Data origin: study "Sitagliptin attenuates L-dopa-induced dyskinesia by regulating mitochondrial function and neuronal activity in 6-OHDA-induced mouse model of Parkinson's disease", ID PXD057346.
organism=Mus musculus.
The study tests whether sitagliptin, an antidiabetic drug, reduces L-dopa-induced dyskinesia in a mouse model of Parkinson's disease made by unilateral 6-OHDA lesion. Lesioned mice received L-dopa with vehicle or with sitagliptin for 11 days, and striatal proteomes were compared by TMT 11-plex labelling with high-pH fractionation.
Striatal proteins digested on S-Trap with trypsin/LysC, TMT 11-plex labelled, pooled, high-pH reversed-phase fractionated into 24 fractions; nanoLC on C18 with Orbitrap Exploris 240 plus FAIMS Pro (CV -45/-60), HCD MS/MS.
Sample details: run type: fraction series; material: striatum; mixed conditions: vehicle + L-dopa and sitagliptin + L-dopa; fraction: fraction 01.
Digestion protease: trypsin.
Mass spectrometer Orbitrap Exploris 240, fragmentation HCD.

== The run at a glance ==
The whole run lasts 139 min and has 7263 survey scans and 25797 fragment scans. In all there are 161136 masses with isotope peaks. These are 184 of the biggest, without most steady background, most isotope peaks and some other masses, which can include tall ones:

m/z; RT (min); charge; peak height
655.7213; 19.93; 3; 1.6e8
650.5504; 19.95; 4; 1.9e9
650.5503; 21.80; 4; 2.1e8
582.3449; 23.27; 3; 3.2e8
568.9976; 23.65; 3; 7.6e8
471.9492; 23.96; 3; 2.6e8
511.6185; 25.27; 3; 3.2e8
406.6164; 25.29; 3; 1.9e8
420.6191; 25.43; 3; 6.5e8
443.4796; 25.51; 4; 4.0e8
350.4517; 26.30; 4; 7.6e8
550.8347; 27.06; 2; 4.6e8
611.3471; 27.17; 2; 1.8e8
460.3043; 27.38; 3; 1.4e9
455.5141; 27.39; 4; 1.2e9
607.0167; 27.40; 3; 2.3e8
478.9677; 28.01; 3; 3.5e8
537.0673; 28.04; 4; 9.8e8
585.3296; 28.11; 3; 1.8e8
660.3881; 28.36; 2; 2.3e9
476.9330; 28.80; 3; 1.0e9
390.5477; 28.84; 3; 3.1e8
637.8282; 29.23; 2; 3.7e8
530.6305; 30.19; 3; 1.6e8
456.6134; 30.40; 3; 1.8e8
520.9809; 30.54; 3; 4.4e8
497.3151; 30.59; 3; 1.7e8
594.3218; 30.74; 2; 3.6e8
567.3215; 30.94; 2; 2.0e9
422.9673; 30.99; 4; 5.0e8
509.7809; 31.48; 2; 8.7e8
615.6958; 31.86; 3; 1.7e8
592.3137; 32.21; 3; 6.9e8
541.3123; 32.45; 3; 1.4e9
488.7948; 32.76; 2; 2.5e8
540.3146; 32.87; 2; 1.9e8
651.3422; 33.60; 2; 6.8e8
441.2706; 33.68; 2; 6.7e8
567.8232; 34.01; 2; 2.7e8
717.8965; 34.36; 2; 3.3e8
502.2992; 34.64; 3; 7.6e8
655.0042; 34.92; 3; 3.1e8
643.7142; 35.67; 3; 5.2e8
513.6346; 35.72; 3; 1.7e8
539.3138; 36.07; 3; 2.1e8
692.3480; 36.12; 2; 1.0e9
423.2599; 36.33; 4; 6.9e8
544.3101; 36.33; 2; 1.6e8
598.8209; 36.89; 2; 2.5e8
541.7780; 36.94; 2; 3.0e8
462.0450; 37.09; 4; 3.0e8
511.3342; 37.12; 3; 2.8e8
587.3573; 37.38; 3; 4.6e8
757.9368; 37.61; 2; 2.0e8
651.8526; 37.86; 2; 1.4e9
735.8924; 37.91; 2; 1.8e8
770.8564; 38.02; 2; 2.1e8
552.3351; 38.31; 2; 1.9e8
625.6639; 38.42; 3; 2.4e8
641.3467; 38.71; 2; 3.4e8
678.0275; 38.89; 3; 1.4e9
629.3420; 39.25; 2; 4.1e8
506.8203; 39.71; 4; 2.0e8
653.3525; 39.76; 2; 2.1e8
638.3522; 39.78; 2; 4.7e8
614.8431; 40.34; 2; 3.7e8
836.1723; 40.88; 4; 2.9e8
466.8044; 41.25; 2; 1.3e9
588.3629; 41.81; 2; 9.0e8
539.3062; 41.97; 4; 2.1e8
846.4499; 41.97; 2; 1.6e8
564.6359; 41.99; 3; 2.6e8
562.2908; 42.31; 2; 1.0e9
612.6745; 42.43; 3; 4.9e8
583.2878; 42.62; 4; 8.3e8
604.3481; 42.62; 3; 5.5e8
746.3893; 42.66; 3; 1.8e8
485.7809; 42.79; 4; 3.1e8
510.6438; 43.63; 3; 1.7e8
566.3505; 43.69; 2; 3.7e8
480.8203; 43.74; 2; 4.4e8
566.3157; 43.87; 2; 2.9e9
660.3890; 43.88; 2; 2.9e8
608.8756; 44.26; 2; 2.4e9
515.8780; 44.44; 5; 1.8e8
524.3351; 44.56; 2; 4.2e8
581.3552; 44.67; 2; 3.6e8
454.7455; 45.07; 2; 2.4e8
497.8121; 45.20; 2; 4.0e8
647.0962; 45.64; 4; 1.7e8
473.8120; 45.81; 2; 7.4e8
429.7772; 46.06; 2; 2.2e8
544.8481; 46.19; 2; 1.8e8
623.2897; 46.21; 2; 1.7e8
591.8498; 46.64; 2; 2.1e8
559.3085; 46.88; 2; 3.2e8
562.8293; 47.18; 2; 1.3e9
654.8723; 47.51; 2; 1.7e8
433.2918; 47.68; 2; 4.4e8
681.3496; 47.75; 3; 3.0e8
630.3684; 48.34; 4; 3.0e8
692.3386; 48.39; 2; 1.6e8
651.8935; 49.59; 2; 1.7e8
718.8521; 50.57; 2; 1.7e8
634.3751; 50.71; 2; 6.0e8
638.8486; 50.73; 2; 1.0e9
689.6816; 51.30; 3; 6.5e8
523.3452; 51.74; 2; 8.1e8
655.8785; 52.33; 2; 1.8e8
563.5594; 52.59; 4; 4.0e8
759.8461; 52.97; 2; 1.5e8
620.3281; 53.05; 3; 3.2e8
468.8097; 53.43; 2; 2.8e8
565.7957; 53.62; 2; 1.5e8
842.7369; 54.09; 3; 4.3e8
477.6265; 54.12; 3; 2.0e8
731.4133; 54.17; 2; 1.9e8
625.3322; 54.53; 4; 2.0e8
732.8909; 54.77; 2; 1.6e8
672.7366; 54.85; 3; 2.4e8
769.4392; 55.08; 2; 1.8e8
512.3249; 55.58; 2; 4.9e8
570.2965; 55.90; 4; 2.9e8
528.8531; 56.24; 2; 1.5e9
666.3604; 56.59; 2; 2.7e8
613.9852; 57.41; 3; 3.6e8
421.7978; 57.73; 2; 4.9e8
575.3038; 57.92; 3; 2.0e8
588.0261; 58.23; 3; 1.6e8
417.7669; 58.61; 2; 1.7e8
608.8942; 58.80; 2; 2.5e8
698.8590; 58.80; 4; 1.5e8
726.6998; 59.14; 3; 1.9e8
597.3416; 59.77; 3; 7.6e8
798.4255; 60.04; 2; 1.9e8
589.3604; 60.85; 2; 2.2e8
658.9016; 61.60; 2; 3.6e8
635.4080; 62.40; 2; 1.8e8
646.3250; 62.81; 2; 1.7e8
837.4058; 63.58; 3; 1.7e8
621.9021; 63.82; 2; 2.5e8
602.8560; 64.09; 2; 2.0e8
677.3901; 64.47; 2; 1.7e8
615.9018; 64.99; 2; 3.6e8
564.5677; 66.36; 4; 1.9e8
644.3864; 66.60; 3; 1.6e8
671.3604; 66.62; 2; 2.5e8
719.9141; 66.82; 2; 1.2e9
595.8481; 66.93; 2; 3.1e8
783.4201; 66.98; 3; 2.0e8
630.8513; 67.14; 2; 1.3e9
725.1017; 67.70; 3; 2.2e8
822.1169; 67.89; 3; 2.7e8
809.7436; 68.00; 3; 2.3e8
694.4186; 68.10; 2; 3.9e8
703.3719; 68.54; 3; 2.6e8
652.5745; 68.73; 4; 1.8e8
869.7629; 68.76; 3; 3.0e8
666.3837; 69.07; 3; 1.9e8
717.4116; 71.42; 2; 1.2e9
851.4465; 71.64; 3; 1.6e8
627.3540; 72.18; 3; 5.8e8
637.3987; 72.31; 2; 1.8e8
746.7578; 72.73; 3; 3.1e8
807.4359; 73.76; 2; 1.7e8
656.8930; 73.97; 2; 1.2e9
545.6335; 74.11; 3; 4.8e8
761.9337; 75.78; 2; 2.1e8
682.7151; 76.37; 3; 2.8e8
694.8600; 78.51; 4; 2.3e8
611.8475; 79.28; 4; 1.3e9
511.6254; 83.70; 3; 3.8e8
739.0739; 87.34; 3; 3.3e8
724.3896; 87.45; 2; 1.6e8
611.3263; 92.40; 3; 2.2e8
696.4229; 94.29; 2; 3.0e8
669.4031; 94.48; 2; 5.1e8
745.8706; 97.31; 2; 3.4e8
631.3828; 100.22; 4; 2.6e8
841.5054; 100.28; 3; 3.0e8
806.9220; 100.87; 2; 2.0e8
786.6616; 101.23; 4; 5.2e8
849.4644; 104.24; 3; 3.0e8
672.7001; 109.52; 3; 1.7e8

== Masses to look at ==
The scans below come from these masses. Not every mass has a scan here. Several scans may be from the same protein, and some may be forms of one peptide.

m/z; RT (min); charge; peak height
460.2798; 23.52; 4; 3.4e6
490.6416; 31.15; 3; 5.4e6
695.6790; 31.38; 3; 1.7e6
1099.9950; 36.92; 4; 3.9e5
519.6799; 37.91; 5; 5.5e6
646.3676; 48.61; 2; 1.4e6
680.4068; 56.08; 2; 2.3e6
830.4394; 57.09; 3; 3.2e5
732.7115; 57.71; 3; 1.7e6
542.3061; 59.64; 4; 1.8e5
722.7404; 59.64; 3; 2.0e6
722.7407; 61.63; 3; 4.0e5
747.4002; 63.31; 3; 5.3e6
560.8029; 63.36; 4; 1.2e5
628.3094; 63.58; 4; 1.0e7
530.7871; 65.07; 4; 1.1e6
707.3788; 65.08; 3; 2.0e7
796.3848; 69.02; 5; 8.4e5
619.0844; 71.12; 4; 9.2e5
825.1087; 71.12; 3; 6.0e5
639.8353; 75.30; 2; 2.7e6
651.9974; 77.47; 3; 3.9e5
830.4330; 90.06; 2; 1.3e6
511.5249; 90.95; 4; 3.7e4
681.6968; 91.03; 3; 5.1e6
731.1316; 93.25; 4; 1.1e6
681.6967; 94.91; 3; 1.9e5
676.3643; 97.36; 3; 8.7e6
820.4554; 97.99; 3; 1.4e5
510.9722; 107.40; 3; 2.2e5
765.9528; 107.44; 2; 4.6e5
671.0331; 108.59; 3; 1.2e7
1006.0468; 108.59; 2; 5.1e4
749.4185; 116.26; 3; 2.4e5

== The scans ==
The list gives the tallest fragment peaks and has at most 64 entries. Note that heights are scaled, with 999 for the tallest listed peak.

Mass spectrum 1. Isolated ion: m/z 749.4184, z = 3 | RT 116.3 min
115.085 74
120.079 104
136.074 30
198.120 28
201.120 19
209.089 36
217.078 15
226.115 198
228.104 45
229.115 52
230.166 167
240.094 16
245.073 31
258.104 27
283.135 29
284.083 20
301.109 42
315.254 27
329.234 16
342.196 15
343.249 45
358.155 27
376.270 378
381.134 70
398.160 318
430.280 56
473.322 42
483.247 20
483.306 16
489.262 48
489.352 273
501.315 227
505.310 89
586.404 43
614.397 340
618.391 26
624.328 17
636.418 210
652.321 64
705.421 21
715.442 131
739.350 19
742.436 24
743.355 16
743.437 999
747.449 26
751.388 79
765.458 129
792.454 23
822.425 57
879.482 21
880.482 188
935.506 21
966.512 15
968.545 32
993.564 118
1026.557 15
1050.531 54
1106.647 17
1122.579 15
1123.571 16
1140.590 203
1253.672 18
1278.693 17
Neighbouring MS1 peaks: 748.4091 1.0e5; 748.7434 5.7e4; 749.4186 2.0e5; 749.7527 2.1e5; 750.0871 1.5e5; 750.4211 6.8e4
Shortlist:
1. (+229.16)-ISALEPQGDILDEFLK(+229.16) 0.99
Protein: Katanin-interacting protein (Katnip, Q8C753)
Fragment annotation: y1 at 376.270, y2 at 489.352, y3 at 636.418, y4 at 765.458, y5 at 880.482, y6 at 993.564, y7 at 1106.647, y9 at 1278.693, b1 at 343.249, b2 at 430.280, b3 at 501.315, b4 at 614.397, b5 at 743.437, b7 at 968.545, b9 at 1140.590, b10 at 1253.672, y4-H2O at 747.449, b3-H2O at 483.306, b9-H2O at 1122.579, b9-NH3 at 1123.571, a1 at 315.254, a3 at 473.322, a4 at 586.404, a5 at 715.442, internal-PQ-CO at 198.120, internal-DI-CO at 201.120, internal-DE-CO at 217.078, internal-PQ at 226.115, internal-DI at 229.115, internal-DE at 245.073, internal-PQG at 283.135, internal-QGD at 301.109, internal-DIL at 342.196, internal-LDE at 358.155, internal-PQGD at 398.160, internal-PQGDIL at 624.328, F immonium at 120.079, tag ion at 230.166

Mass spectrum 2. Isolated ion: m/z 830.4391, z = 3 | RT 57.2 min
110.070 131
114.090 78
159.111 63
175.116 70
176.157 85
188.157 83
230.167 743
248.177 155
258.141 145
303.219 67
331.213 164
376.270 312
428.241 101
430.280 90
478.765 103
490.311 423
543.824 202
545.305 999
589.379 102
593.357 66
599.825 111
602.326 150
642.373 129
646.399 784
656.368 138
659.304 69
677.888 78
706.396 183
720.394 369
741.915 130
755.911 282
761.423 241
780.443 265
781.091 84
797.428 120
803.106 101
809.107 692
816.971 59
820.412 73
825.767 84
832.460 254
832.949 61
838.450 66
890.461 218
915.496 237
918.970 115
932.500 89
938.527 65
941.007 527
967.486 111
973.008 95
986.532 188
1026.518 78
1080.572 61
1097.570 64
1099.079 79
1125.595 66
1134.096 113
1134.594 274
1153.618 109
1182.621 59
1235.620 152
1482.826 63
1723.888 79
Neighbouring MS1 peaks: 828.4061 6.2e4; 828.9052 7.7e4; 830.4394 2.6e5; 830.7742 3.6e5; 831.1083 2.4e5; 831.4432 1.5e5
Shortlist:
1. (+229.16)-TVDGPRELTLQAM(+15.99)ADGVNK(+229.16) 0.99
Protein: Neuroendocrine convertase 2 (Pcsk2, P21661)
Fragment annotation: y1 at 376.270, y2 at 490.311, y3 at 589.379, y4 at 646.399, y5 at 761.423, y6 at 832.460, y16^2 at 973.008, b1 at 331.213, b2 at 430.280, b3 at 545.305, b4 at 602.326, b6^2 at 428.241, b9^2 at 599.825, b10^2 at 656.368, b11^2 at 720.394, b12^2 at 755.911, y7-CH4SO at 915.496, y8-CH4SO at 986.532, y16-CH4SO^2 at 941.007, b6-NH3 at 838.450, b7-NH3 at 967.486, b8-NH3 at 1080.572, a1 at 303.219, precursor-CH4SO^3 at 809.107, tag ion at 230.167

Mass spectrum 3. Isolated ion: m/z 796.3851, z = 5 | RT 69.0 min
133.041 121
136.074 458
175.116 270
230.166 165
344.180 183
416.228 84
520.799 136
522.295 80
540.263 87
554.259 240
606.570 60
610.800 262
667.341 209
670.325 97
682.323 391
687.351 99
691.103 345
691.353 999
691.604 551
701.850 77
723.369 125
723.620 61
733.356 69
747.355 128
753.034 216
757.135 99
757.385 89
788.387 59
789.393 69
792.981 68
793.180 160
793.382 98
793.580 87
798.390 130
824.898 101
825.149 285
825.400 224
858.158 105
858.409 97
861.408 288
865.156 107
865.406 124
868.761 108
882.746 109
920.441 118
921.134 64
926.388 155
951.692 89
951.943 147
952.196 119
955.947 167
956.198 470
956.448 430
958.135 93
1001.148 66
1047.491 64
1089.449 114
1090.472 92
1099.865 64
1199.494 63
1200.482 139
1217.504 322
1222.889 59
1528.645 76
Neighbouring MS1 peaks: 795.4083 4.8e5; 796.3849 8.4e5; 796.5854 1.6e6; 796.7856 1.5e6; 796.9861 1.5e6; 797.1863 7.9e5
Shortlist:
1. (+229.16)-ADRDQYELLC(+57.02)LDNTRK(+229.16)PVDQYEDC(+57.02)YLAR 0.99
Protein: Serotransferrin (Tf, Q921I1)
Fragment annotation: y1 at 175.116, y4 at 522.295, y5 at 682.323, y7 at 926.388, y8 at 1089.449, y9 at 1217.504, y12 at 1528.645, y16^3 at 753.034, b2 at 416.228, b4 at 687.351, b4^2 at 344.180, b7^2 at 554.259, b8^2 at 610.800, b9^2 at 667.341, b10^2 at 747.355, b12^2 at 861.408, b19^3 at 921.134, y9-H2O at 1199.494, y9-NH3 at 1200.482, b4-NH3 at 670.325, precursor-NH3^5 at 792.981, C(cam) immonium at 133.041, Y immonium at 136.074, tag ion at 230.166, precursor-NH3^5 13C at 793.180, precursor-NH3^5 13C2 at 793.382, precursor-NH3^5 13C3 at 793.580

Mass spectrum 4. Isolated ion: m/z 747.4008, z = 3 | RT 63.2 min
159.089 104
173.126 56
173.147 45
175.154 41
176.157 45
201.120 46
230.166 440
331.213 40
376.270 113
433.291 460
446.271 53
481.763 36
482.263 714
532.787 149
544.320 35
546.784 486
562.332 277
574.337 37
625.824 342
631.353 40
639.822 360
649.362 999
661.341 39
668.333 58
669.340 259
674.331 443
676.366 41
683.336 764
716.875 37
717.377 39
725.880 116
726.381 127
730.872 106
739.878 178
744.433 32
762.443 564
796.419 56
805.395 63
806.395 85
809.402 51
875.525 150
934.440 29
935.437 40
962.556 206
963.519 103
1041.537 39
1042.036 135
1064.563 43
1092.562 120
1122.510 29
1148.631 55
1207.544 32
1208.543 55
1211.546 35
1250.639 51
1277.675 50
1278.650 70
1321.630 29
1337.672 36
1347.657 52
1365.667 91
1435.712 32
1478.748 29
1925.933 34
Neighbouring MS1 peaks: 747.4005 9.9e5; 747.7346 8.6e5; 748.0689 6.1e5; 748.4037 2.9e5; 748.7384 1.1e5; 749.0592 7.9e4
Shortlist:
1. (+229.16)-TK(+229.16)C(+57.02)DEWSIISEGK(+229.16) 0.99
Protein: Serotransferrin (Tf, Q921I1)
Fragment annotation: y1 at 376.270, y2 at 433.291, y3 at 562.332, y4 at 649.362, y5 at 762.443, y6 at 875.525, y7 at 962.556, y8 at 1148.631, y9 at 1277.675, b1 at 331.213, b4 at 963.519, b4^2 at 482.263, b5 at 1092.562, b5^2 at 546.784, b6^2 at 639.822, b7 at 1365.667, b7^2 at 683.336, b8 at 1478.748, b8^2 at 739.878, b9^2 at 796.419, y3-H2O at 544.320, y4-H2O at 631.353, y5-H2O at 744.433, b7-H2O at 1347.657, b7-H2O^2 at 674.331, b8-H2O^2 at 730.872, a5 at 1064.563, a7 at 1337.672, internal-SI-CO at 173.126, internal-SI at 201.120, W immonium at 159.089, tag ion at 230.166

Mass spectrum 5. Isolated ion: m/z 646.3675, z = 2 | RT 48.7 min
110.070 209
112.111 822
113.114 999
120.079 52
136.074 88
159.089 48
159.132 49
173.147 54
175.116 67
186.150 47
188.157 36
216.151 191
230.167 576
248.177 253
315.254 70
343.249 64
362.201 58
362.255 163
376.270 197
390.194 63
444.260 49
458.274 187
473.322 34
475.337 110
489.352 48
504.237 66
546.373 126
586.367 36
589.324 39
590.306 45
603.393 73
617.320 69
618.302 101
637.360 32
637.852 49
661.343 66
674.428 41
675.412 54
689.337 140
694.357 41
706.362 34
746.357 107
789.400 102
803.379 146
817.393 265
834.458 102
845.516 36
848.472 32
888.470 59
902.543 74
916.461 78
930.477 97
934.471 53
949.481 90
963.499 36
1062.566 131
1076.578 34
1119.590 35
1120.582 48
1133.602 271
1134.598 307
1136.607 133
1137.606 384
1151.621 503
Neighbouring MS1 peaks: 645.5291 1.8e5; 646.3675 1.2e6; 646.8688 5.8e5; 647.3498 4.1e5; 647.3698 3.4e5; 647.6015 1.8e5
Shortlist:
1. (+229.16)-C(+57.02)GGLEGLK(+229.16) 0.90
Protein: Protein tyrosine phosphatase domain-containing protein 1 (Ptpdc1, Q6NZK8)
Fragment annotation: y1 at 376.270, y2 at 489.352, y3 at 546.373, y4 at 675.412, y6 at 845.516, y7 at 902.543, b1 at 390.194, b3 at 504.237, b4 at 617.320, b5 at 746.357, b6 at 803.379, b7 at 916.461, a1 at 362.201, a4 at 589.324, a7 at 888.470, precursor-H2O^2 at 637.360, precursor-NH3^2 at 637.852, tag ion at 230.167

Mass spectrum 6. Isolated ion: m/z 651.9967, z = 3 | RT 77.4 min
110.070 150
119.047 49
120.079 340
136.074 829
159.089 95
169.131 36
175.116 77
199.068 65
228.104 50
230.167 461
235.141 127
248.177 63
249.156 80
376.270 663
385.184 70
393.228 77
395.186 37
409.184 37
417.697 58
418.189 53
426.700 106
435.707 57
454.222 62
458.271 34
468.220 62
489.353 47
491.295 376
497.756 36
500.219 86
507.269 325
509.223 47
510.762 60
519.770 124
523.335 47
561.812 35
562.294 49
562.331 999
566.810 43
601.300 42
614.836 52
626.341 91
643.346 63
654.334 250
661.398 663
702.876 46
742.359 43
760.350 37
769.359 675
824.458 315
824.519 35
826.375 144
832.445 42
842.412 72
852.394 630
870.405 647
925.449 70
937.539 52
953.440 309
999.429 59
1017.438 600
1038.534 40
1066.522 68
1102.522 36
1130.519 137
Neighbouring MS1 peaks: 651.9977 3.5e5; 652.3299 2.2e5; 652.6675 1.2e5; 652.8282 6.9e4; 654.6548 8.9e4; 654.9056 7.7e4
Shortlist:
1. (+229.16)-YNFDTM(+15.99)IYVADK(+229.16) 0.99
Protein: Probable arginine--tRNA ligase, mitochondrial (Rars2, Q3U186)
Fragment annotation: y1 at 376.270, y2 at 491.295, y3 at 562.331, y4 at 661.398, y5 at 824.458, y6 at 937.539, b1 at 393.228, b2 at 507.269, b3 at 654.334, b4 at 769.359, b5 at 870.405, b6 at 1017.438, b7 at 1130.519, b5-H2O at 852.394, b6-CH4SO at 953.440, b6-H2O at 999.429, b7-CH4SO at 1066.522, a3 at 626.341, a5 at 842.412, a7 at 1102.522, F immonium at 120.079, Y immonium at 136.074, tag ion at 230.167

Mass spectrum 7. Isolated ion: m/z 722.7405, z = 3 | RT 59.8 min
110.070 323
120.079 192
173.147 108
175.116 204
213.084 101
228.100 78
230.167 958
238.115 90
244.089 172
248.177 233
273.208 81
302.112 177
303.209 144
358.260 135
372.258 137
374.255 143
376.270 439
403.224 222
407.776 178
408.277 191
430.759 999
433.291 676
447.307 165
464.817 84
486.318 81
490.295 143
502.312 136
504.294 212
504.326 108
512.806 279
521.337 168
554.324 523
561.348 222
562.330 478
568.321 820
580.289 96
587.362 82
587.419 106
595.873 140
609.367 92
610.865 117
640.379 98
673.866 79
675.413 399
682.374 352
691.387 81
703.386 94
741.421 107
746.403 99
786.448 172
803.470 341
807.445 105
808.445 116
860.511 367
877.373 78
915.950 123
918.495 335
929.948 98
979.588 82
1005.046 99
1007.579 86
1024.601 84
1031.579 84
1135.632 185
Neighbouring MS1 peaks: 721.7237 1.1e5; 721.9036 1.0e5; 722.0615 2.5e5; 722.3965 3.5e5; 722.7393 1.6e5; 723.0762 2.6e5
Shortlist:
1. (+229.16)-K(+229.16)GTDFQLN(+0.98)QLEGK(+229.16) 0.99
Protein: Serotransferrin (Tf, Q921I1)
Fragment annotation: y1 at 376.270, y2 at 433.291, y3 at 562.330, y4 at 675.413, y5 at 803.470, y6 at 918.495, y7 at 1031.579, b1 at 587.419, b4 at 860.511, b4^2 at 430.759, b5 at 1007.579, b5^2 at 504.294, b6 at 1135.632, b6^2 at 568.321, b8^2 at 682.374, b9^2 at 746.403, y1-H2O at 358.260, y5-NH3 at 786.448, b8-NH3^2 at 673.866, a5 at 979.588, internal-N(+0.98)Q at 244.089, F immonium at 120.079, tag ion at 230.167

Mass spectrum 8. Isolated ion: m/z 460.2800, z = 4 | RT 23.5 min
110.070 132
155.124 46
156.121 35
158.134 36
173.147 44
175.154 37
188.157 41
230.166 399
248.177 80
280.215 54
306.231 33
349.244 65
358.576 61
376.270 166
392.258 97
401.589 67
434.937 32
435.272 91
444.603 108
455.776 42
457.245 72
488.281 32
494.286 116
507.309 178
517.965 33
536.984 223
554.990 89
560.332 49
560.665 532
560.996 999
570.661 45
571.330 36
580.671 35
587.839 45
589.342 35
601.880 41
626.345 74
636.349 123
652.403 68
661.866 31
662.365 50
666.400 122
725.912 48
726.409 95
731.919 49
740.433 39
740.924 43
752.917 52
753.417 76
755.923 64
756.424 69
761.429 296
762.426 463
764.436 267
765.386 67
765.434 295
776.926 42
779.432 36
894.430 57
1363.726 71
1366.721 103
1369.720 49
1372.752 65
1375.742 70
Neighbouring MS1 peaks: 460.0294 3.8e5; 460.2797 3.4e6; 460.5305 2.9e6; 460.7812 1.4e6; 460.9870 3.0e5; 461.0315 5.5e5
Shortlist:
1. (+229.16)-K(+229.16)K(+229.16)EEEMK(+229.16) 0.98
Protein: Protein Hook homolog 3 (Hook3, Q8BUK6)
Fragment annotation: y1 at 376.270, y2 at 507.309, y3 at 636.349, y4 at 765.386, y5 at 894.430, y6^2 at 626.345, b3^3 at 358.576, b4^2 at 601.880, b4^3 at 401.589, b5^2 at 666.400, b5^3 at 444.603, b6^2 at 731.919, b6^3 at 488.281, precursor-H2O^4 at 455.776, tag ion at 230.166

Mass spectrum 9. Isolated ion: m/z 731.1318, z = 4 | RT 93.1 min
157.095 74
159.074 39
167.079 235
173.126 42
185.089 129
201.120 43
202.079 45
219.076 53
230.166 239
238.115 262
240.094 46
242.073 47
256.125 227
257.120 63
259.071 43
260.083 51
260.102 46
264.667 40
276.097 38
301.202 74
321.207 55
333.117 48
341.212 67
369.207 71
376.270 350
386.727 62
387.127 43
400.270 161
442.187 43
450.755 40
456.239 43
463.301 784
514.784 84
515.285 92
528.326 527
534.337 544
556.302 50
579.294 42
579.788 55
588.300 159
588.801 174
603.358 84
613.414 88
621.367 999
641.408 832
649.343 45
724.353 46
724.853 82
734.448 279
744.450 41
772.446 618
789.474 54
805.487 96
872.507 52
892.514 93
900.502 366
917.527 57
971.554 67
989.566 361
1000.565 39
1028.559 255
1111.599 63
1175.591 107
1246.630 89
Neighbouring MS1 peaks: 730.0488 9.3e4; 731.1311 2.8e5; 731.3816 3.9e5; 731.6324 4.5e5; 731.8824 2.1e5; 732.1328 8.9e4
Shortlist: no reliable match

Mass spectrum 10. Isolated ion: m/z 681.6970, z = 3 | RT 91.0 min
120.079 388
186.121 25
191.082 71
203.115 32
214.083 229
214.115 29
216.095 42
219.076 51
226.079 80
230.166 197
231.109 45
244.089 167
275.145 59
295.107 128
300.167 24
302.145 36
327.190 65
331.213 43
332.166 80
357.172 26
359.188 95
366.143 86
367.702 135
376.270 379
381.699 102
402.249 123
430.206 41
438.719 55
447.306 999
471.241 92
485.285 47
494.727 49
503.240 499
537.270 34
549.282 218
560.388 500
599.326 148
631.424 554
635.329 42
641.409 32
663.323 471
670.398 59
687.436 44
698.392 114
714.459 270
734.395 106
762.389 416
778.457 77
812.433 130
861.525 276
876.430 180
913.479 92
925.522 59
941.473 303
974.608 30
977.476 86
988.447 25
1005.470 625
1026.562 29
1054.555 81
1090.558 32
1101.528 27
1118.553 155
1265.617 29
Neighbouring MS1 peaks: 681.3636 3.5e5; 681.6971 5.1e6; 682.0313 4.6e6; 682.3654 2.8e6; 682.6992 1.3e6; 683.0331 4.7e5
Shortlist:
1. (+229.16)-TAM(+15.99)NVNEIFM(+15.99)AIAK(+229.16) 0.95
Protein: Ras-related protein Rab-5C (Rab5c, P35278)
Fragment annotation: y1 at 376.270, y2 at 447.306, y3 at 560.388, y4 at 631.424, y5 at 778.457, y6 at 925.522, b1 at 331.213, b2 at 402.249, b3 at 549.282, b4 at 663.323, b5 at 762.389, b6 at 876.430, b7 at 1005.470, b8 at 1118.553, b9 at 1265.617, y5-CH4SO at 714.459, y6-CH4SO at 861.525, y7-CH4SO at 974.608, b3-CH4SO at 485.285, b4-CH4SO at 599.326, b5-CH4SO at 698.392, b6-CH4SO at 812.433, b7-CH4SO at 941.473, b7-NH3 at 988.447, b8-CH4SO at 1054.555, b8-NH3 at 1101.528, a4 at 635.329, a5 at 734.395, a7 at 977.476, a8 at 1090.558, internal-NV-CO at 186.121, internal-AM(+15.99)-CO at 191.082, internal-NV at 214.115, internal-NE-CO at 216.095, internal-AM(+15.99) at 219.076, internal-NE-H2O at 226.079, internal-NE at 244.089, internal-FM(+15.99) at 295.107, internal-NEI at 357.172, internal-FM(+15.99)A at 366.143, F immonium at 120.079, tag ion at 230.166

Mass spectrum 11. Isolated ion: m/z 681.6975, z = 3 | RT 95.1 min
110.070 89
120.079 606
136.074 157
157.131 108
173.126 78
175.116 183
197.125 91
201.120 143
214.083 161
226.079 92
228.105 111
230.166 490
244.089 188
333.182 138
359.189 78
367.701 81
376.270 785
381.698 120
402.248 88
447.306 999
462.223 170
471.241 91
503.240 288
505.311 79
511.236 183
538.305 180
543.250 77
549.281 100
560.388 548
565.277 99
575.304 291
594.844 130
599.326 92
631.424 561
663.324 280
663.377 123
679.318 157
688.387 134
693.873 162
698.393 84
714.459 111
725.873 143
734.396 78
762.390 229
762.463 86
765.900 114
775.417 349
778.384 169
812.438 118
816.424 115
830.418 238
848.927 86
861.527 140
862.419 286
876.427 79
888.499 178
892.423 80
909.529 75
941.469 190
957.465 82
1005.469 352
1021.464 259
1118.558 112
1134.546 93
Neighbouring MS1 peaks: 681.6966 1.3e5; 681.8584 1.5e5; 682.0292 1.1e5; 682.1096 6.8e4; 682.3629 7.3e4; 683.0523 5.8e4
Shortlist:
1. (+229.16)-TSM(+15.99)NVNEIFMAIAK(+229.16) 0.45
2. (+229.16)-TAM(+31.99)NVNEIFMAIAK(+229.16) 0.45
Protein: Ras-related protein Rab-5A (Rab5a, Q9CQD1), if the peptide is right
Fragment annotation, taking the likeliest candidate: y1 at 376.270, y2 at 447.306, y3 at 560.388, y4 at 631.424, y5 at 762.463, y6 at 909.529, b3 at 565.277, b4 at 679.318, b5 at 778.384, b6 at 892.423, b7 at 1021.464, b8 at 1134.546, b7-CH4SO at 957.465, F immonium at 120.079, tag ion at 230.166

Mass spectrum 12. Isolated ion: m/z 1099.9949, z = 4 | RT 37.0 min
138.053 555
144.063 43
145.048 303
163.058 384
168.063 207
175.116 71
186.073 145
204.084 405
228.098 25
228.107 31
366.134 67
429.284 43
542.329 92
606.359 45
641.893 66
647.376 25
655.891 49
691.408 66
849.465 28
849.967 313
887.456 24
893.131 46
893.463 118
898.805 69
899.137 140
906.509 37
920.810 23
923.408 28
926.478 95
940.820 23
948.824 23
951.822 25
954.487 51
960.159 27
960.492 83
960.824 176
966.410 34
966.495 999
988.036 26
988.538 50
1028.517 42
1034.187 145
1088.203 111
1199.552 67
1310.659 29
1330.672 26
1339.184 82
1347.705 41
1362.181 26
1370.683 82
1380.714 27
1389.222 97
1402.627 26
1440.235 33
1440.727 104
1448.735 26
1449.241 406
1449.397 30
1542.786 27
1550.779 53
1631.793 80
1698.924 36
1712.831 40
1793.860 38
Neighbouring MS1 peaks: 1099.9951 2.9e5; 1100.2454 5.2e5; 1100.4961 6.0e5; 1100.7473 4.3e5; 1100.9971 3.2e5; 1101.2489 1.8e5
Shortlist:
1. (+229.16)-K(+229.16)RNPEAGVATTDLYGNC(+57.02)TLR carrying about 1703 Da of N-glycan of unsettled composition 0.90
Protein: Neuroendocrine convertase 2 (Pcsk2, P21661)
Fragment annotation: y1 at 175.116, b3^2 at 429.284, b5^2 at 542.329, b7^2 at 606.359, b8^2 at 655.891, b9^2 at 691.408, b12 at 1698.924, b12^2 at 849.967, b13^2 at 906.509, b14^2 at 988.036, b8-NH3^2 at 647.376, HexNAc fragment at 138.053, HexNAc fragment at 144.063, HexNAc-2H2O at 168.063, HexNAc-H2O at 186.073, HexNAc at 204.084, HexHexNAc at 366.134, Y0^3 at 898.805, Y1^3 at 966.495, Y2^3 at 1034.187, Y3^3 at 1088.203, Y0^2 at 1347.705, Y1^2 at 1449.241, Y2^2 at 1550.779, Y4^2 at 1712.831, Y5^2 at 1793.860, Y0^3 13C at 899.137, b14^2 13C at 988.538

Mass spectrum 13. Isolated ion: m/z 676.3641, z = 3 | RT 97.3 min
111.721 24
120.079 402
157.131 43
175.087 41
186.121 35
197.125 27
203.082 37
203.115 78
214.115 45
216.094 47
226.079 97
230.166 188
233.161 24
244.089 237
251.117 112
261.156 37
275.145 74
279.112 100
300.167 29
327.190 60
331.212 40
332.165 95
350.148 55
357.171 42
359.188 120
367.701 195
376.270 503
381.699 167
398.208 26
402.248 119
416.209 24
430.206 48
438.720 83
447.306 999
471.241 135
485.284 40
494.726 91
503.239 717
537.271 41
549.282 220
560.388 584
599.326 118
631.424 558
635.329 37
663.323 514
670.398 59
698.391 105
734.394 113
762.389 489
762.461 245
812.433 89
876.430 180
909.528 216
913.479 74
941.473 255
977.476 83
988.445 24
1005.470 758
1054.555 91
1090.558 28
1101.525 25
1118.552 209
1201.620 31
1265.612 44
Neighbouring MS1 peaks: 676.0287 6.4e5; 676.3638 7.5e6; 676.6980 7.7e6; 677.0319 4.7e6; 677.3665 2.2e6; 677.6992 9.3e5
Against scan 10, this peptide measures about 16.00 Da lighter. Shared peaks include scan 10's b6, b7, b8, b9, y1, y2, y3 and y4. Shifted by that mass: scan 10's y5 to 762.461, y6 to 909.528.
Shortlist:
1. (+229.16)-TAM(+15.99)NVNEIFMAIAK(+229.16) 0.95
Protein: Ras-related protein Rab-5C (Rab5c, P35278)
Fragment annotation: y1 at 376.270, y2 at 447.306, y3 at 560.388, y4 at 631.424, y5 at 762.461, y6 at 909.528, b1 at 331.212, b2 at 402.248, b3 at 549.282, b4 at 663.323, b5 at 762.389, b6 at 876.430, b7 at 1005.470, b8 at 1118.552, b9 at 1265.612, b3-CH4SO at 485.284, b4-CH4SO at 599.326, b5-CH4SO at 698.391, b6-CH4SO at 812.433, b7-CH4SO at 941.473, b7-NH3 at 988.445, b8-CH4SO at 1054.555, b8-NH3 at 1101.525, b9-CH4SO at 1201.620, a4 at 635.329, a5 at 734.394, a7 at 977.476, a8 at 1090.558, internal-MA-CO at 175.087, internal-NV-CO at 186.121, internal-MA at 203.082, internal-NV at 214.115, internal-NE-CO at 216.094, internal-NE-H2O at 226.079, internal-IF-CO at 233.161, internal-NE at 244.089, internal-FM-CO at 251.117, internal-IF at 261.156, internal-FM at 279.112, internal-FMA at 350.148, internal-NEI at 357.171, F immonium at 120.079, tag ion at 230.166

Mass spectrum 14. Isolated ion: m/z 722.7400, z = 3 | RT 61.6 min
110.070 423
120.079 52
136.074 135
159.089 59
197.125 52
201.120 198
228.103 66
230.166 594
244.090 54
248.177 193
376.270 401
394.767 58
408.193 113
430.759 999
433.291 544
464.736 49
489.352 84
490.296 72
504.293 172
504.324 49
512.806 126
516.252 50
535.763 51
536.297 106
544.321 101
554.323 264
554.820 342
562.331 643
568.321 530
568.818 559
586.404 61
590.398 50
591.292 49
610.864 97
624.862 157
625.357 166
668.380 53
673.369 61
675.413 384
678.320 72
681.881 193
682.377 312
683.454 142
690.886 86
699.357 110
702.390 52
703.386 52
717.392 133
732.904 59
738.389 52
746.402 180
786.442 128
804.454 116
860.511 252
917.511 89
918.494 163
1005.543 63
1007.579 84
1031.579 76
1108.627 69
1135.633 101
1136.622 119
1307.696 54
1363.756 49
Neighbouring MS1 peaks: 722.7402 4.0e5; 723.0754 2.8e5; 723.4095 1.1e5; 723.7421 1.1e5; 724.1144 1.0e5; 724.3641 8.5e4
The same precursor as scan 7, but 2 min later. A modification may sit on another residue here, which would move the fragments between the two sites. Shared peaks include scan 7's b6^2, b9^2, y1, y2, y3, y4, y6 and y7.
Shortlist:
1. (+229.16)-K(+229.16)GTDFQLNQ(+0.98)LEGK(+229.16) 0.50
2. (+229.16)-K(+229.16)GTDFQLN(+0.98)QLEGK(+229.16) 0.45
Protein: Serotransferrin (Tf, Q921I1)
Fragment annotation, taking the likeliest candidate: y1 at 376.270, y2 at 433.291, y3 at 562.331, y4 at 675.413, y5 at 804.454, y6 at 918.494, y7 at 1031.579, b4 at 860.511, b4^2 at 430.759, b5 at 1007.579, b5^2 at 504.293, b6 at 1135.633, b6^2 at 568.321, b7^2 at 624.862, b8^2 at 681.881, b9^2 at 746.402, y3-H2O at 544.321, y5-H2O at 786.442, b8-NH3^2 at 673.369, internal-NQ(+0.98) at 244.090, F immonium at 120.079, tag ion at 230.166, b6^2 13C at 568.818, b8^2 13C at 682.377

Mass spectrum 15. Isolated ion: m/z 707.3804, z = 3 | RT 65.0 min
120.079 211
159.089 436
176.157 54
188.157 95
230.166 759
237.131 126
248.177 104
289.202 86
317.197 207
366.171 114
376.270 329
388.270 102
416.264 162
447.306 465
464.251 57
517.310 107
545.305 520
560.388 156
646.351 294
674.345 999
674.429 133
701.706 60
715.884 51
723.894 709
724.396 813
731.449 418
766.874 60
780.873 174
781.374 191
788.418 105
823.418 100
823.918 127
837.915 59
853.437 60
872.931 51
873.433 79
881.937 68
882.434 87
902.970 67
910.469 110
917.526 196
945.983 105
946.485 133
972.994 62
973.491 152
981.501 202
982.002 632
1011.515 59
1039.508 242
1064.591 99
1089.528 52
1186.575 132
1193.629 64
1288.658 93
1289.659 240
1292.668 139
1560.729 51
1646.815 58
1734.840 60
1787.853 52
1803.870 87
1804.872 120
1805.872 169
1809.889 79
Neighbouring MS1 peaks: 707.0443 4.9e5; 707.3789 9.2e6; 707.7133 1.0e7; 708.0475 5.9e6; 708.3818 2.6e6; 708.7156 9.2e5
Shortlist:
1. (+229.16)-SVEEPREFWGNIAK(+229.16) 0.99
Protein: Acetyl-coenzyme A synthetase, cytoplasmic (Acss2, Q9QXG4)
Fragment annotation: y1 at 376.270, y2 at 447.306, y3 at 560.388, y4 at 674.429, y5 at 731.449, y6 at 917.526, y7 at 1064.591, y8 at 1193.629, y10^2 at 723.894, y11^2 at 788.418, b1 at 317.197, b2 at 416.264, b3 at 545.305, b4 at 674.345, b6^2 at 464.251, b11 at 1560.729, b11^2 at 780.873, b13^2 at 872.931, b6-NH3 at 910.469, b7-NH3 at 1039.508, b8-NH3 at 1186.575, a1 at 289.202, a2 at 388.270, a3 at 517.310, a4 at 646.351, precursor-NH3^3 at 701.706, F immonium at 120.079, W immonium at 159.089, tag ion at 230.166, y10^2 13C at 724.396, b11^2 13C at 781.374, b13^2 13C at 873.433

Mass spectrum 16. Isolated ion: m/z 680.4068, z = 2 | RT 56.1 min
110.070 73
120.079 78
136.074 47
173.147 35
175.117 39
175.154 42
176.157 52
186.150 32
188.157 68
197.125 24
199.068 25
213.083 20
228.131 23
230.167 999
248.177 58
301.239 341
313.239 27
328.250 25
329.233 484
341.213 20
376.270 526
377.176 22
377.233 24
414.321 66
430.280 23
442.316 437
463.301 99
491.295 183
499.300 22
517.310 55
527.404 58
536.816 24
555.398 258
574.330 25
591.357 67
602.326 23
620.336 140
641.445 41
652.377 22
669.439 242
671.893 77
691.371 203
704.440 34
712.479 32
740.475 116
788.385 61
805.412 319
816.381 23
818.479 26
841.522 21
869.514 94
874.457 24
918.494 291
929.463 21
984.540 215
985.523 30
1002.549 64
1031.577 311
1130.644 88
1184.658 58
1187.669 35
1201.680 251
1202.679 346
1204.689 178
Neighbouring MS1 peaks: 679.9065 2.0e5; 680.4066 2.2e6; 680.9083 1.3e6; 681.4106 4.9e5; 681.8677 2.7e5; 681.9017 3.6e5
Shortlist:
1. (+229.16)-VLLNAEDK(+229.16) 0.99
Protein: Vacuolar protein sorting-associated protein 33B (Vps33b, P59016)
Fragment annotation: y1 at 376.270, y2 at 491.295, y3 at 620.336, y4 at 691.371, y5 at 805.412, y6 at 918.494, y7 at 1031.577, b1 at 329.233, b2 at 442.316, b3 at 555.398, b4 at 669.439, b5 at 740.475, b6 at 869.514, b7 at 984.540, y3-H2O at 602.326, y5-NH3 at 788.385, a1 at 301.239, a2 at 414.321, a3 at 527.404, a4 at 641.445, a5 at 712.479, a6 at 841.522, precursor-NH3^2 at 671.893, internal-LN at 228.131, internal-LLN at 341.213, tag ion at 230.167

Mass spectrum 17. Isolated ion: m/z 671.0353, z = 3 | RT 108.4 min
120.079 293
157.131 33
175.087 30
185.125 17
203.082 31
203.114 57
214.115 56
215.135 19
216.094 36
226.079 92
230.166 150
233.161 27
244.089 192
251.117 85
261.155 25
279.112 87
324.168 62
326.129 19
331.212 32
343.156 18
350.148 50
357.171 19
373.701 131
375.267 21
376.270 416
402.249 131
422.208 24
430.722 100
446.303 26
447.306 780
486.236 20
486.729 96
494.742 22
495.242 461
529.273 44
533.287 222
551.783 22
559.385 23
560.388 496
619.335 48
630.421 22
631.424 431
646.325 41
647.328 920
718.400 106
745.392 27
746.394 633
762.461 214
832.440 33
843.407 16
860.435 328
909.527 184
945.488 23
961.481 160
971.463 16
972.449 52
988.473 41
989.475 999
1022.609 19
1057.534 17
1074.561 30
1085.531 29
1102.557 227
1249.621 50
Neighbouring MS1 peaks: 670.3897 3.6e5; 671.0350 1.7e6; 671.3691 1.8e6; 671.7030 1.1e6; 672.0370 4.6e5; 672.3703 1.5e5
Compared with scan 13, the neutral mass is about 15.99 Da lighter. Recurring here: scan 13's b1, b2, y1, y2, y3, y4, y5 and y6. Shifted by that mass: that scan's b3 to 533.287, b4 to 647.328, b5 to 746.394, b6 to 860.435, b7 to 989.475.
Shortlist:
1. (+229.16)-TAMNVNEIFMAIAK(+229.16) 0.99
Protein: Ras-related protein Rab-5C (Rab5c, P35278)
Fragment annotation: y1 at 376.270, y2 at 447.306, y3 at 560.388, y4 at 631.424, y5 at 762.461, y6 at 909.527, y7 at 1022.609, b1 at 331.212, b2 at 402.249, b3 at 533.287, b4 at 647.328, b5 at 746.394, b6 at 860.435, b7 at 989.475, b8 at 1102.557, b9 at 1249.621, b6-NH3 at 843.407, b7-H2O at 971.463, b7-NH3 at 972.449, b8-NH3 at 1085.531, a4 at 619.335, a5 at 718.400, a6 at 832.440, a7 at 961.481, a8 at 1074.561, internal-AI-CO at 157.131, internal-AM-CO at 175.087, internal-AI at 185.125, internal-AM at 203.082, internal-NV at 214.115, internal-NE-CO at 216.094, internal-NE-H2O at 226.079, internal-IF-CO at 233.161, internal-NE at 244.089, internal-FM-CO at 251.117, internal-IF at 261.155, internal-FM at 279.112, internal-VNE at 343.156, internal-FMA at 350.148, internal-NEI at 357.171, F immonium at 120.079, tag ion at 230.166

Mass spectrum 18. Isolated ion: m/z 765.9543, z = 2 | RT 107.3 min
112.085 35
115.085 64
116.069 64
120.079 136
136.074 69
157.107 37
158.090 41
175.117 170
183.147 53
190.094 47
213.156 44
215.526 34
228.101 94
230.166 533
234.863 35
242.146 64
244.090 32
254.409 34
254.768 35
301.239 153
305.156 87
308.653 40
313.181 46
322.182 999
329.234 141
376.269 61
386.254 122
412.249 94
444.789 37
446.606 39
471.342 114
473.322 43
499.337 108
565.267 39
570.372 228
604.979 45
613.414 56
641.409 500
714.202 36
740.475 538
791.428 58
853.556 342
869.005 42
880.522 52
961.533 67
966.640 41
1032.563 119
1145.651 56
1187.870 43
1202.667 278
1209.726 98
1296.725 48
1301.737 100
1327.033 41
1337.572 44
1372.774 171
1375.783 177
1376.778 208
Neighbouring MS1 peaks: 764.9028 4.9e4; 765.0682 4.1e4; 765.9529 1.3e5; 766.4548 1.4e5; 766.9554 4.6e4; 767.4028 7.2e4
Shortlist:
1. (+229.16)-VGLAAVIIQDFR 0.99
Protein: Probable arginine--tRNA ligase, mitochondrial (Rars2, Q3U186)
Fragment annotation: y1 at 175.117, y2 at 322.182, y4 at 565.267, y6 at 791.428, y8 at 961.533, y9 at 1032.563, y10 at 1145.651, y11 at 1202.667, b1 at 329.234, b2 at 386.254, b3 at 499.337, b4 at 570.372, b5 at 641.409, b6 at 740.475, b7 at 853.556, b8 at 966.640, b10 at 1209.726, y1-H2O at 157.107, y1-NH3 at 158.090, y2-NH3 at 305.156, a1 at 301.239, a3 at 471.342, a5 at 613.414, internal-VI at 213.156, internal-IQ at 242.146, internal-QD at 244.090, internal-GLAA at 313.181, R-NH3 immonium at 112.085, F immonium at 120.079, tag ion at 230.166

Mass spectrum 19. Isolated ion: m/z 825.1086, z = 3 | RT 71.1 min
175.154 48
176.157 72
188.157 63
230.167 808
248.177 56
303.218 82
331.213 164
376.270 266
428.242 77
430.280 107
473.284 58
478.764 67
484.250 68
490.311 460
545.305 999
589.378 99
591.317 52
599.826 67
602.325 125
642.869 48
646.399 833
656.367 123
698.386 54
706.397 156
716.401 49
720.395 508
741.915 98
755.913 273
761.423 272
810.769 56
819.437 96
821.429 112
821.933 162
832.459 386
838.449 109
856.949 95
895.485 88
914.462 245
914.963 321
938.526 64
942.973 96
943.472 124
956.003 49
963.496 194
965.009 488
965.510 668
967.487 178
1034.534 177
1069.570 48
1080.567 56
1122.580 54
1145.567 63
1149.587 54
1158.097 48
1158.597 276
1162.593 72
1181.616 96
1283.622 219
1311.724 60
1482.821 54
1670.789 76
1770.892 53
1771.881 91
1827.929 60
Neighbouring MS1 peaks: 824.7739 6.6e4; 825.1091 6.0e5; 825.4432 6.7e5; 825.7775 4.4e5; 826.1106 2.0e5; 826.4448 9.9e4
Relative to scan 2, the neutral mass is about 15.99 Da lighter. Shared peaks include that scan's b11^2, b12^2, y1, y2, y3, y4, y5 and y6. Shifted by that mass, divided by the ion's charge: that scan's y16^2 to 965.009.
Shortlist:
1. (+229.16)-TVDGPRELTLQAMADGVNK(+229.16) 0.99
Protein: Neuroendocrine convertase 2 (Pcsk2, P21661)
Fragment annotation: y1 at 376.270, y2 at 490.311, y3 at 589.378, y4 at 646.399, y5 at 761.423, y6 at 832.459, y7 at 963.496, y8 at 1034.534, y9 at 1162.593, y16^2 at 965.009, b1 at 331.213, b2 at 430.280, b3 at 545.305, b4 at 602.325, b6^2 at 428.242, b9^2 at 599.826, b10 at 1311.724, b10^2 at 656.367, b11^2 at 720.395, b12^2 at 755.913, b13^2 at 821.429, b14^2 at 856.949, b15 at 1827.929, b15^2 at 914.462, b16^2 at 942.973, y2-NH3 at 473.284, y9-NH3 at 1145.567, y16-H2O^2 at 956.003, b6-NH3 at 838.449, b7-NH3 at 967.487, b7-NH3^2 at 484.250, b8-NH3 at 1080.567, b9-NH3 at 1181.616, b9-NH3^2 at 591.317, a1 at 303.218, precursor-NH3^3 at 819.437, tag ion at 230.167, b13^2 13C at 821.933, b15^2 13C at 914.963, b16^2 13C at 943.472, y16^2 13C at 965.510

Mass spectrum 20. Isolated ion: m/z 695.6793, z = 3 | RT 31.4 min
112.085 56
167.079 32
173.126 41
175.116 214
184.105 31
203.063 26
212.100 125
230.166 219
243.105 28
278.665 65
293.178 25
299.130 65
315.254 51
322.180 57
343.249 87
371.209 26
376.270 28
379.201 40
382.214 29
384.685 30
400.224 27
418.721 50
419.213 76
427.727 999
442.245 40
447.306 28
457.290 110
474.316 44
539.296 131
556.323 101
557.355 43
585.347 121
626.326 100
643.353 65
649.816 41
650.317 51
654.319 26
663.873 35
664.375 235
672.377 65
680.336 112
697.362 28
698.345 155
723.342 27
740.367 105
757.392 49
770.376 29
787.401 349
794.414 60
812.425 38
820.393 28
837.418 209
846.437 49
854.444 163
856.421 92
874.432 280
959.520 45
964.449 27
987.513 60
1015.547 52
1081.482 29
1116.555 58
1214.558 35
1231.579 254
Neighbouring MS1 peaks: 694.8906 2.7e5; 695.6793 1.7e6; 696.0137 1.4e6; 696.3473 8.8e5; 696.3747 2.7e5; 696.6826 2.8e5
Shortlist:
1. (+229.16)-LNQSDSIEDPNSPAGRR 0.99
Protein: Protein Hook homolog 3 (Hook3, Q8BUK6)
Fragment annotation: y1 at 175.116, y5 at 556.323, y5^2 at 278.665, y6 at 643.353, y6^2 at 322.180, y7 at 757.392, y7^2 at 379.201, y8 at 854.444, y8^2 at 427.727, y12^2 at 649.816, b1 at 343.249, b2 at 457.290, b3 at 585.347, b4 at 672.377, b5 at 787.401, b6 at 874.432, b7 at 987.513, b8 at 1116.555, b9 at 1231.579, y3-NH3 at 371.209, y4-NH3 at 442.245, y5-NH3 at 539.296, y6-NH3 at 626.326, y7-NH3 at 740.367, y8-NH3 at 837.418, y8-H2O^2 at 418.721, y8-NH3^2 at 419.213, y10-NH3 at 1081.482, b5-NH3 at 770.376, b6-H2O at 856.421, b9-NH3 at 1214.558, a1 at 315.254, a3 at 557.355, a6 at 846.437, a7 at 959.520, internal-PN-CO at 184.105, internal-SD at 203.063, internal-PN at 212.100, internal-NQ at 243.105, internal-PNS at 299.130, internal-PAGR at 382.214, R-NH3 immonium at 112.085, tag ion at 230.166, y12^2 13C at 650.317

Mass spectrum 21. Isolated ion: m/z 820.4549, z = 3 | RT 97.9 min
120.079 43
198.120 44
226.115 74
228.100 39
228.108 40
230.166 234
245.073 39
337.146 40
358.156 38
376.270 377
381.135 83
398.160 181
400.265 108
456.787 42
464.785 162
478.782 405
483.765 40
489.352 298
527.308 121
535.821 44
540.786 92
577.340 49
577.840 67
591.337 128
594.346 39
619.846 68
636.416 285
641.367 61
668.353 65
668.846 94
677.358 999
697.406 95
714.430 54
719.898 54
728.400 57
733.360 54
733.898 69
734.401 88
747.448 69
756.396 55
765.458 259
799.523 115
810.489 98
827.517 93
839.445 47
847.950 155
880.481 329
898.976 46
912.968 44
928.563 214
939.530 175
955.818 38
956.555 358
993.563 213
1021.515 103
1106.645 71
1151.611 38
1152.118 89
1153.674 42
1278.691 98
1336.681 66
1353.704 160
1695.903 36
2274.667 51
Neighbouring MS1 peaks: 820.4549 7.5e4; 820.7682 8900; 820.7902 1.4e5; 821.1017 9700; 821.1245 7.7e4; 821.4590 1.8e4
Against scan 1, the neutral mass is about 213.11 Da heavier. Recurring here: scan 1's y1, y2, y3, y4, y5, y6, y7 and y9. Moved by the same mass: that scan's b3 to 714.430 (b5 here), b4 to 827.517 (b6 here), b5 to 956.555 (b7 here), b9 to 1353.704 (b11 here).
Shortlist:
1. (+229.16)-GRISALEPQGDILDEFLK(+229.16) 0.99
Protein: Katanin-interacting protein (Katnip, Q8C753)
Fragment annotation: y1 at 376.270, y2 at 489.352, y3 at 636.416, y4 at 765.458, y5 at 880.481, y6 at 993.563, y7 at 1106.645, y9 at 1278.691, b5 at 714.430, b6 at 827.517, b7 at 956.555, b7^2 at 478.782, b8^2 at 527.308, b9^2 at 591.337, b10^2 at 619.846, b11 at 1353.704, b11^2 at 677.358, b12^2 at 733.898, b14^2 at 847.950, y4-H2O at 747.448, b5-NH3 at 697.406, b6-NH3 at 810.489, b7-NH3 at 939.530, b11-NH3 at 1336.681, b11-H2O^2 at 668.353, b11-NH3^2 at 668.846, b14-NH3^2 at 839.445, a6 at 799.523, a7 at 928.563, internal-PQ-CO at 198.120, internal-PQ at 226.115, internal-DE at 245.073, internal-LDE at 358.156, internal-PQGD at 398.160, F immonium at 120.079, tag ion at 230.166, b12^2 13C at 734.401

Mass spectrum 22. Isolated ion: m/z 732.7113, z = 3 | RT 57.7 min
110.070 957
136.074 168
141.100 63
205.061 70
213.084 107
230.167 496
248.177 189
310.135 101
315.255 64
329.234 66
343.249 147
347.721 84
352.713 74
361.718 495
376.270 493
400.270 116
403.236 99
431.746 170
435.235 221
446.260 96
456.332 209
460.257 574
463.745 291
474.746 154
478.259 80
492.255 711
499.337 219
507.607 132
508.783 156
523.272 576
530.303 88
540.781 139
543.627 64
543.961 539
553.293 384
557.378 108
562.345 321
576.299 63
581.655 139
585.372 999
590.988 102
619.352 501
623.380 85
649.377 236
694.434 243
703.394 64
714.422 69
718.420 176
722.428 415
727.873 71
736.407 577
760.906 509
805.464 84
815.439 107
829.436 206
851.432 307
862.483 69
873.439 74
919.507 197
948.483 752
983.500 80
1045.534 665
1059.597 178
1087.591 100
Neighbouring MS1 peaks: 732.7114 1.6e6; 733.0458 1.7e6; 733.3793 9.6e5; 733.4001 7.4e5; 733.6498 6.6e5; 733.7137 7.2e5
Shortlist:
1. (+229.16)-LLEHM(+15.99)GGPAPPDSSWK(+229.16) 0.99
Protein: Glutamate carboxypeptidase 2 (Folh1, O35409)
Fragment annotation: y1 at 376.270, y2 at 562.345, y3 at 649.377, y4 at 736.407, y5 at 851.432, y6 at 948.483, y6^2 at 474.746, y7 at 1045.534, y7^2 at 523.272, b1 at 343.249, b2 at 456.332, b3 at 585.372, b4 at 722.428, b4^2 at 361.718, b5^2 at 435.235, b6^2 at 463.745, b7 at 983.500, b7^2 at 492.255, b8^2 at 540.781, b9^2 at 576.299, b4-H2O^2 at 352.713, b5-CH4SO at 805.464, b6-CH4SO at 862.483, b7-CH4SO at 919.507, b9-CH4SO at 1087.591, a1 at 315.255, a3 at 557.378, a4 at 694.434, internal-M(+15.99)G at 205.061, internal-PD at 213.084, internal-PPD at 310.135, H immonium at 110.070, tag ion at 230.167

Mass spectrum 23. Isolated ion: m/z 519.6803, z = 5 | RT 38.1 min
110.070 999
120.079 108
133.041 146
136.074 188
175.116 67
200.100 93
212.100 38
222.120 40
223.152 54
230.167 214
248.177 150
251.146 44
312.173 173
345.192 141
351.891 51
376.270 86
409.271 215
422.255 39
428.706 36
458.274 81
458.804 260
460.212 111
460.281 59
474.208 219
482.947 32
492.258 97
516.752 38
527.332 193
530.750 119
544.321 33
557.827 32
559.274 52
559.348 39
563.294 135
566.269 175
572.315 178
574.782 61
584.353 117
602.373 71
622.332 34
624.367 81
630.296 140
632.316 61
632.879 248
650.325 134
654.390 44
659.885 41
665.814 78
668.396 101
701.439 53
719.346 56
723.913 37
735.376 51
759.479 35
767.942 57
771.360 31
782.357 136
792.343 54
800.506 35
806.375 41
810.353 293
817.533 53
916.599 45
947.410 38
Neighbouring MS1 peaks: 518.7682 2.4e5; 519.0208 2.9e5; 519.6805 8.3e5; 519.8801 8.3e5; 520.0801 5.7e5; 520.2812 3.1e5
Shortlist:
1. (+229.16)-DFASC(+57.02)HLAQAPNHVVVSRK(+229.16) 0.99
Protein: Serotransferrin (Tf, Q921I1)
Fragment annotation: y1 at 376.270, y5 at 817.533, y5^2 at 409.271, y6 at 916.599, y6^2 at 458.804, y7^2 at 527.332, y7^3 at 351.891, y8^2 at 584.353, y9^2 at 632.879, y9^3 at 422.255, y10^2 at 668.396, y12^2 at 767.942, b1 at 345.192, b2 at 492.258, b3 at 563.294, b4 at 650.325, b5 at 810.353, b6 at 947.410, b6^2 at 474.208, b7^2 at 530.750, b8^2 at 566.269, b9^2 at 630.296, b10^2 at 665.814, b12^2 at 771.360, y3-NH3 at 602.373, y4-NH3 at 701.439, y5-NH3 at 800.506, y9-NH3^2 at 624.367, y10-NH3^2 at 659.885, y11-NH3^2 at 723.913, b4-H2O at 632.316, b5-H2O at 792.343, a4 at 622.332, a5 at 782.357, internal-AQ at 200.100, internal-PN at 212.100, internal-HL-CO at 223.152, internal-HL at 251.146, H immonium at 110.070, F immonium at 120.079, C(cam) immonium at 133.041, tag ion at 230.167

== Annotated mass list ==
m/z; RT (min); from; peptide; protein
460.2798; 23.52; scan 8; (+229.16)-K(+229.16)K(+229.16)EEEMK(+229.16); Hook3
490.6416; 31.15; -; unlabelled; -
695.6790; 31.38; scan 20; (+229.16)-LNQSDSIEDPNSPAGRR; Hook3
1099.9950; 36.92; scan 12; (+229.16)-K(+229.16)RNPEAGVATTDLYGNC(+57.02)TLR with an N-glycan of about 1703 Da, composition not settled; Pcsk2
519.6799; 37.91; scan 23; (+229.16)-DFASC(+57.02)HLAQAPNHVVVSRK(+229.16); Tf
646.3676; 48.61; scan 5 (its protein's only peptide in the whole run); (+229.16)-C(+57.02)GGLEGLK(+229.16); Ptpdc1 (rests on one peptide)
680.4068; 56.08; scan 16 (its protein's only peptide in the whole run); (+229.16)-VLLNAEDK(+229.16); Vps33b (rests on one peptide)
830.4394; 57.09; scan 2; (+229.16)-TVDGPRELTLQAM(+15.99)ADGVNK(+229.16); Pcsk2
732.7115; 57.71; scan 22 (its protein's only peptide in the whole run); (+229.16)-LLEHM(+15.99)GGPAPPDSSWK(+229.16); Folh1 (rests on one peptide)
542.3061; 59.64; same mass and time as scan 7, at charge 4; (+229.16)-K(+229.16)GTDFQLN(+0.98)QLEGK(+229.16); Tf
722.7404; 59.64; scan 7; (+229.16)-K(+229.16)GTDFQLN(+0.98)QLEGK(+229.16); Tf
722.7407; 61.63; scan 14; (+229.16)-K(+229.16)GTDFQLNQ(+0.98)LEGK(+229.16) (site uncertain); Tf
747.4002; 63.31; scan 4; (+229.16)-TK(+229.16)C(+57.02)DEWSIISEGK(+229.16); Tf
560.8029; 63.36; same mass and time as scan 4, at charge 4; (+229.16)-TK(+229.16)C(+57.02)DEWSIISEGK(+229.16); Tf
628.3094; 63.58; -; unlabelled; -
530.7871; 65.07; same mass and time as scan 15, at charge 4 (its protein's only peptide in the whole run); (+229.16)-SVEEPREFWGNIAK(+229.16); Acss2 (rests on one peptide)
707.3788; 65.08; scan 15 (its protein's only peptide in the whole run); (+229.16)-SVEEPREFWGNIAK(+229.16); Acss2 (rests on one peptide)
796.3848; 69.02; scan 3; (+229.16)-ADRDQYELLC(+57.02)LDNTRK(+229.16)PVDQYEDC(+57.02)YLAR; Tf
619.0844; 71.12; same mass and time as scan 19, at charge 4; (+229.16)-TVDGPRELTLQAMADGVNK(+229.16); Pcsk2
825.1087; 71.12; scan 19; (+229.16)-TVDGPRELTLQAMADGVNK(+229.16); Pcsk2
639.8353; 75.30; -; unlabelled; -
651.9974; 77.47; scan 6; (+229.16)-YNFDTM(+15.99)IYVADK(+229.16); Rars2
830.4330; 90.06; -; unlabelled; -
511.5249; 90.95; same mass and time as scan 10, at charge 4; (+229.16)-TAM(+15.99)NVNEIFM(+15.99)AIAK(+229.16); Rab5c
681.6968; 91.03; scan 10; (+229.16)-TAM(+15.99)NVNEIFM(+15.99)AIAK(+229.16); Rab5c
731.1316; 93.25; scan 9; unlabelled; -
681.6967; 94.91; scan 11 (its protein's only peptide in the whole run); (+229.16)-TSM(+15.99)NVNEIFMAIAK(+229.16) (only a guess); Rab5a, if the peptide is right (rests on one peptide)
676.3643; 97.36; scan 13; (+229.16)-TAM(+15.99)NVNEIFMAIAK(+229.16); Rab5c
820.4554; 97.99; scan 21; (+229.16)-GRISALEPQGDILDEFLK(+229.16); Katnip
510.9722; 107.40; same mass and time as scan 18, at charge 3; (+229.16)-VGLAAVIIQDFR; Rars2
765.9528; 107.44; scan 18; (+229.16)-VGLAAVIIQDFR; Rars2
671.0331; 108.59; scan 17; (+229.16)-TAMNVNEIFMAIAK(+229.16); Rab5c
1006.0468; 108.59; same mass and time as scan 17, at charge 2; (+229.16)-TAMNVNEIFMAIAK(+229.16); Rab5c
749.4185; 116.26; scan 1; (+229.16)-ISALEPQGDILDEFLK(+229.16); Katnip

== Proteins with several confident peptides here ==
- Scans 1 and 21: 2 peptides of Katanin-interacting protein (Katnip, Q8C753). These scans cover residues 908-925 of its 1610 residues.
- Scans 2, 12 and 19: 2 peptides of Neuroendocrine convertase 2 (Pcsk2, P21661). These scans cover residues 276-294 and 359-378 of its 637 residues.
- Scans 3, 4, 7, 14 and 23: 4 peptides of Serotransferrin (Tf, Q921I1). These scans cover residues 122-134, 237-264, 371-383 and 593-611 of its 697 residues.
- Scans 6 and 18: 2 peptides of Probable arginine--tRNA ligase, mitochondrial (Rars2, Q3U186). These scans cover residues 337-348 and 427-438 of its 578 residues.
- Scans 8 and 20: 2 peptides of Protein Hook homolog 3 (Hook3, Q8BUK6). These scans cover residues 227-243 and 592-598 of its 718 residues.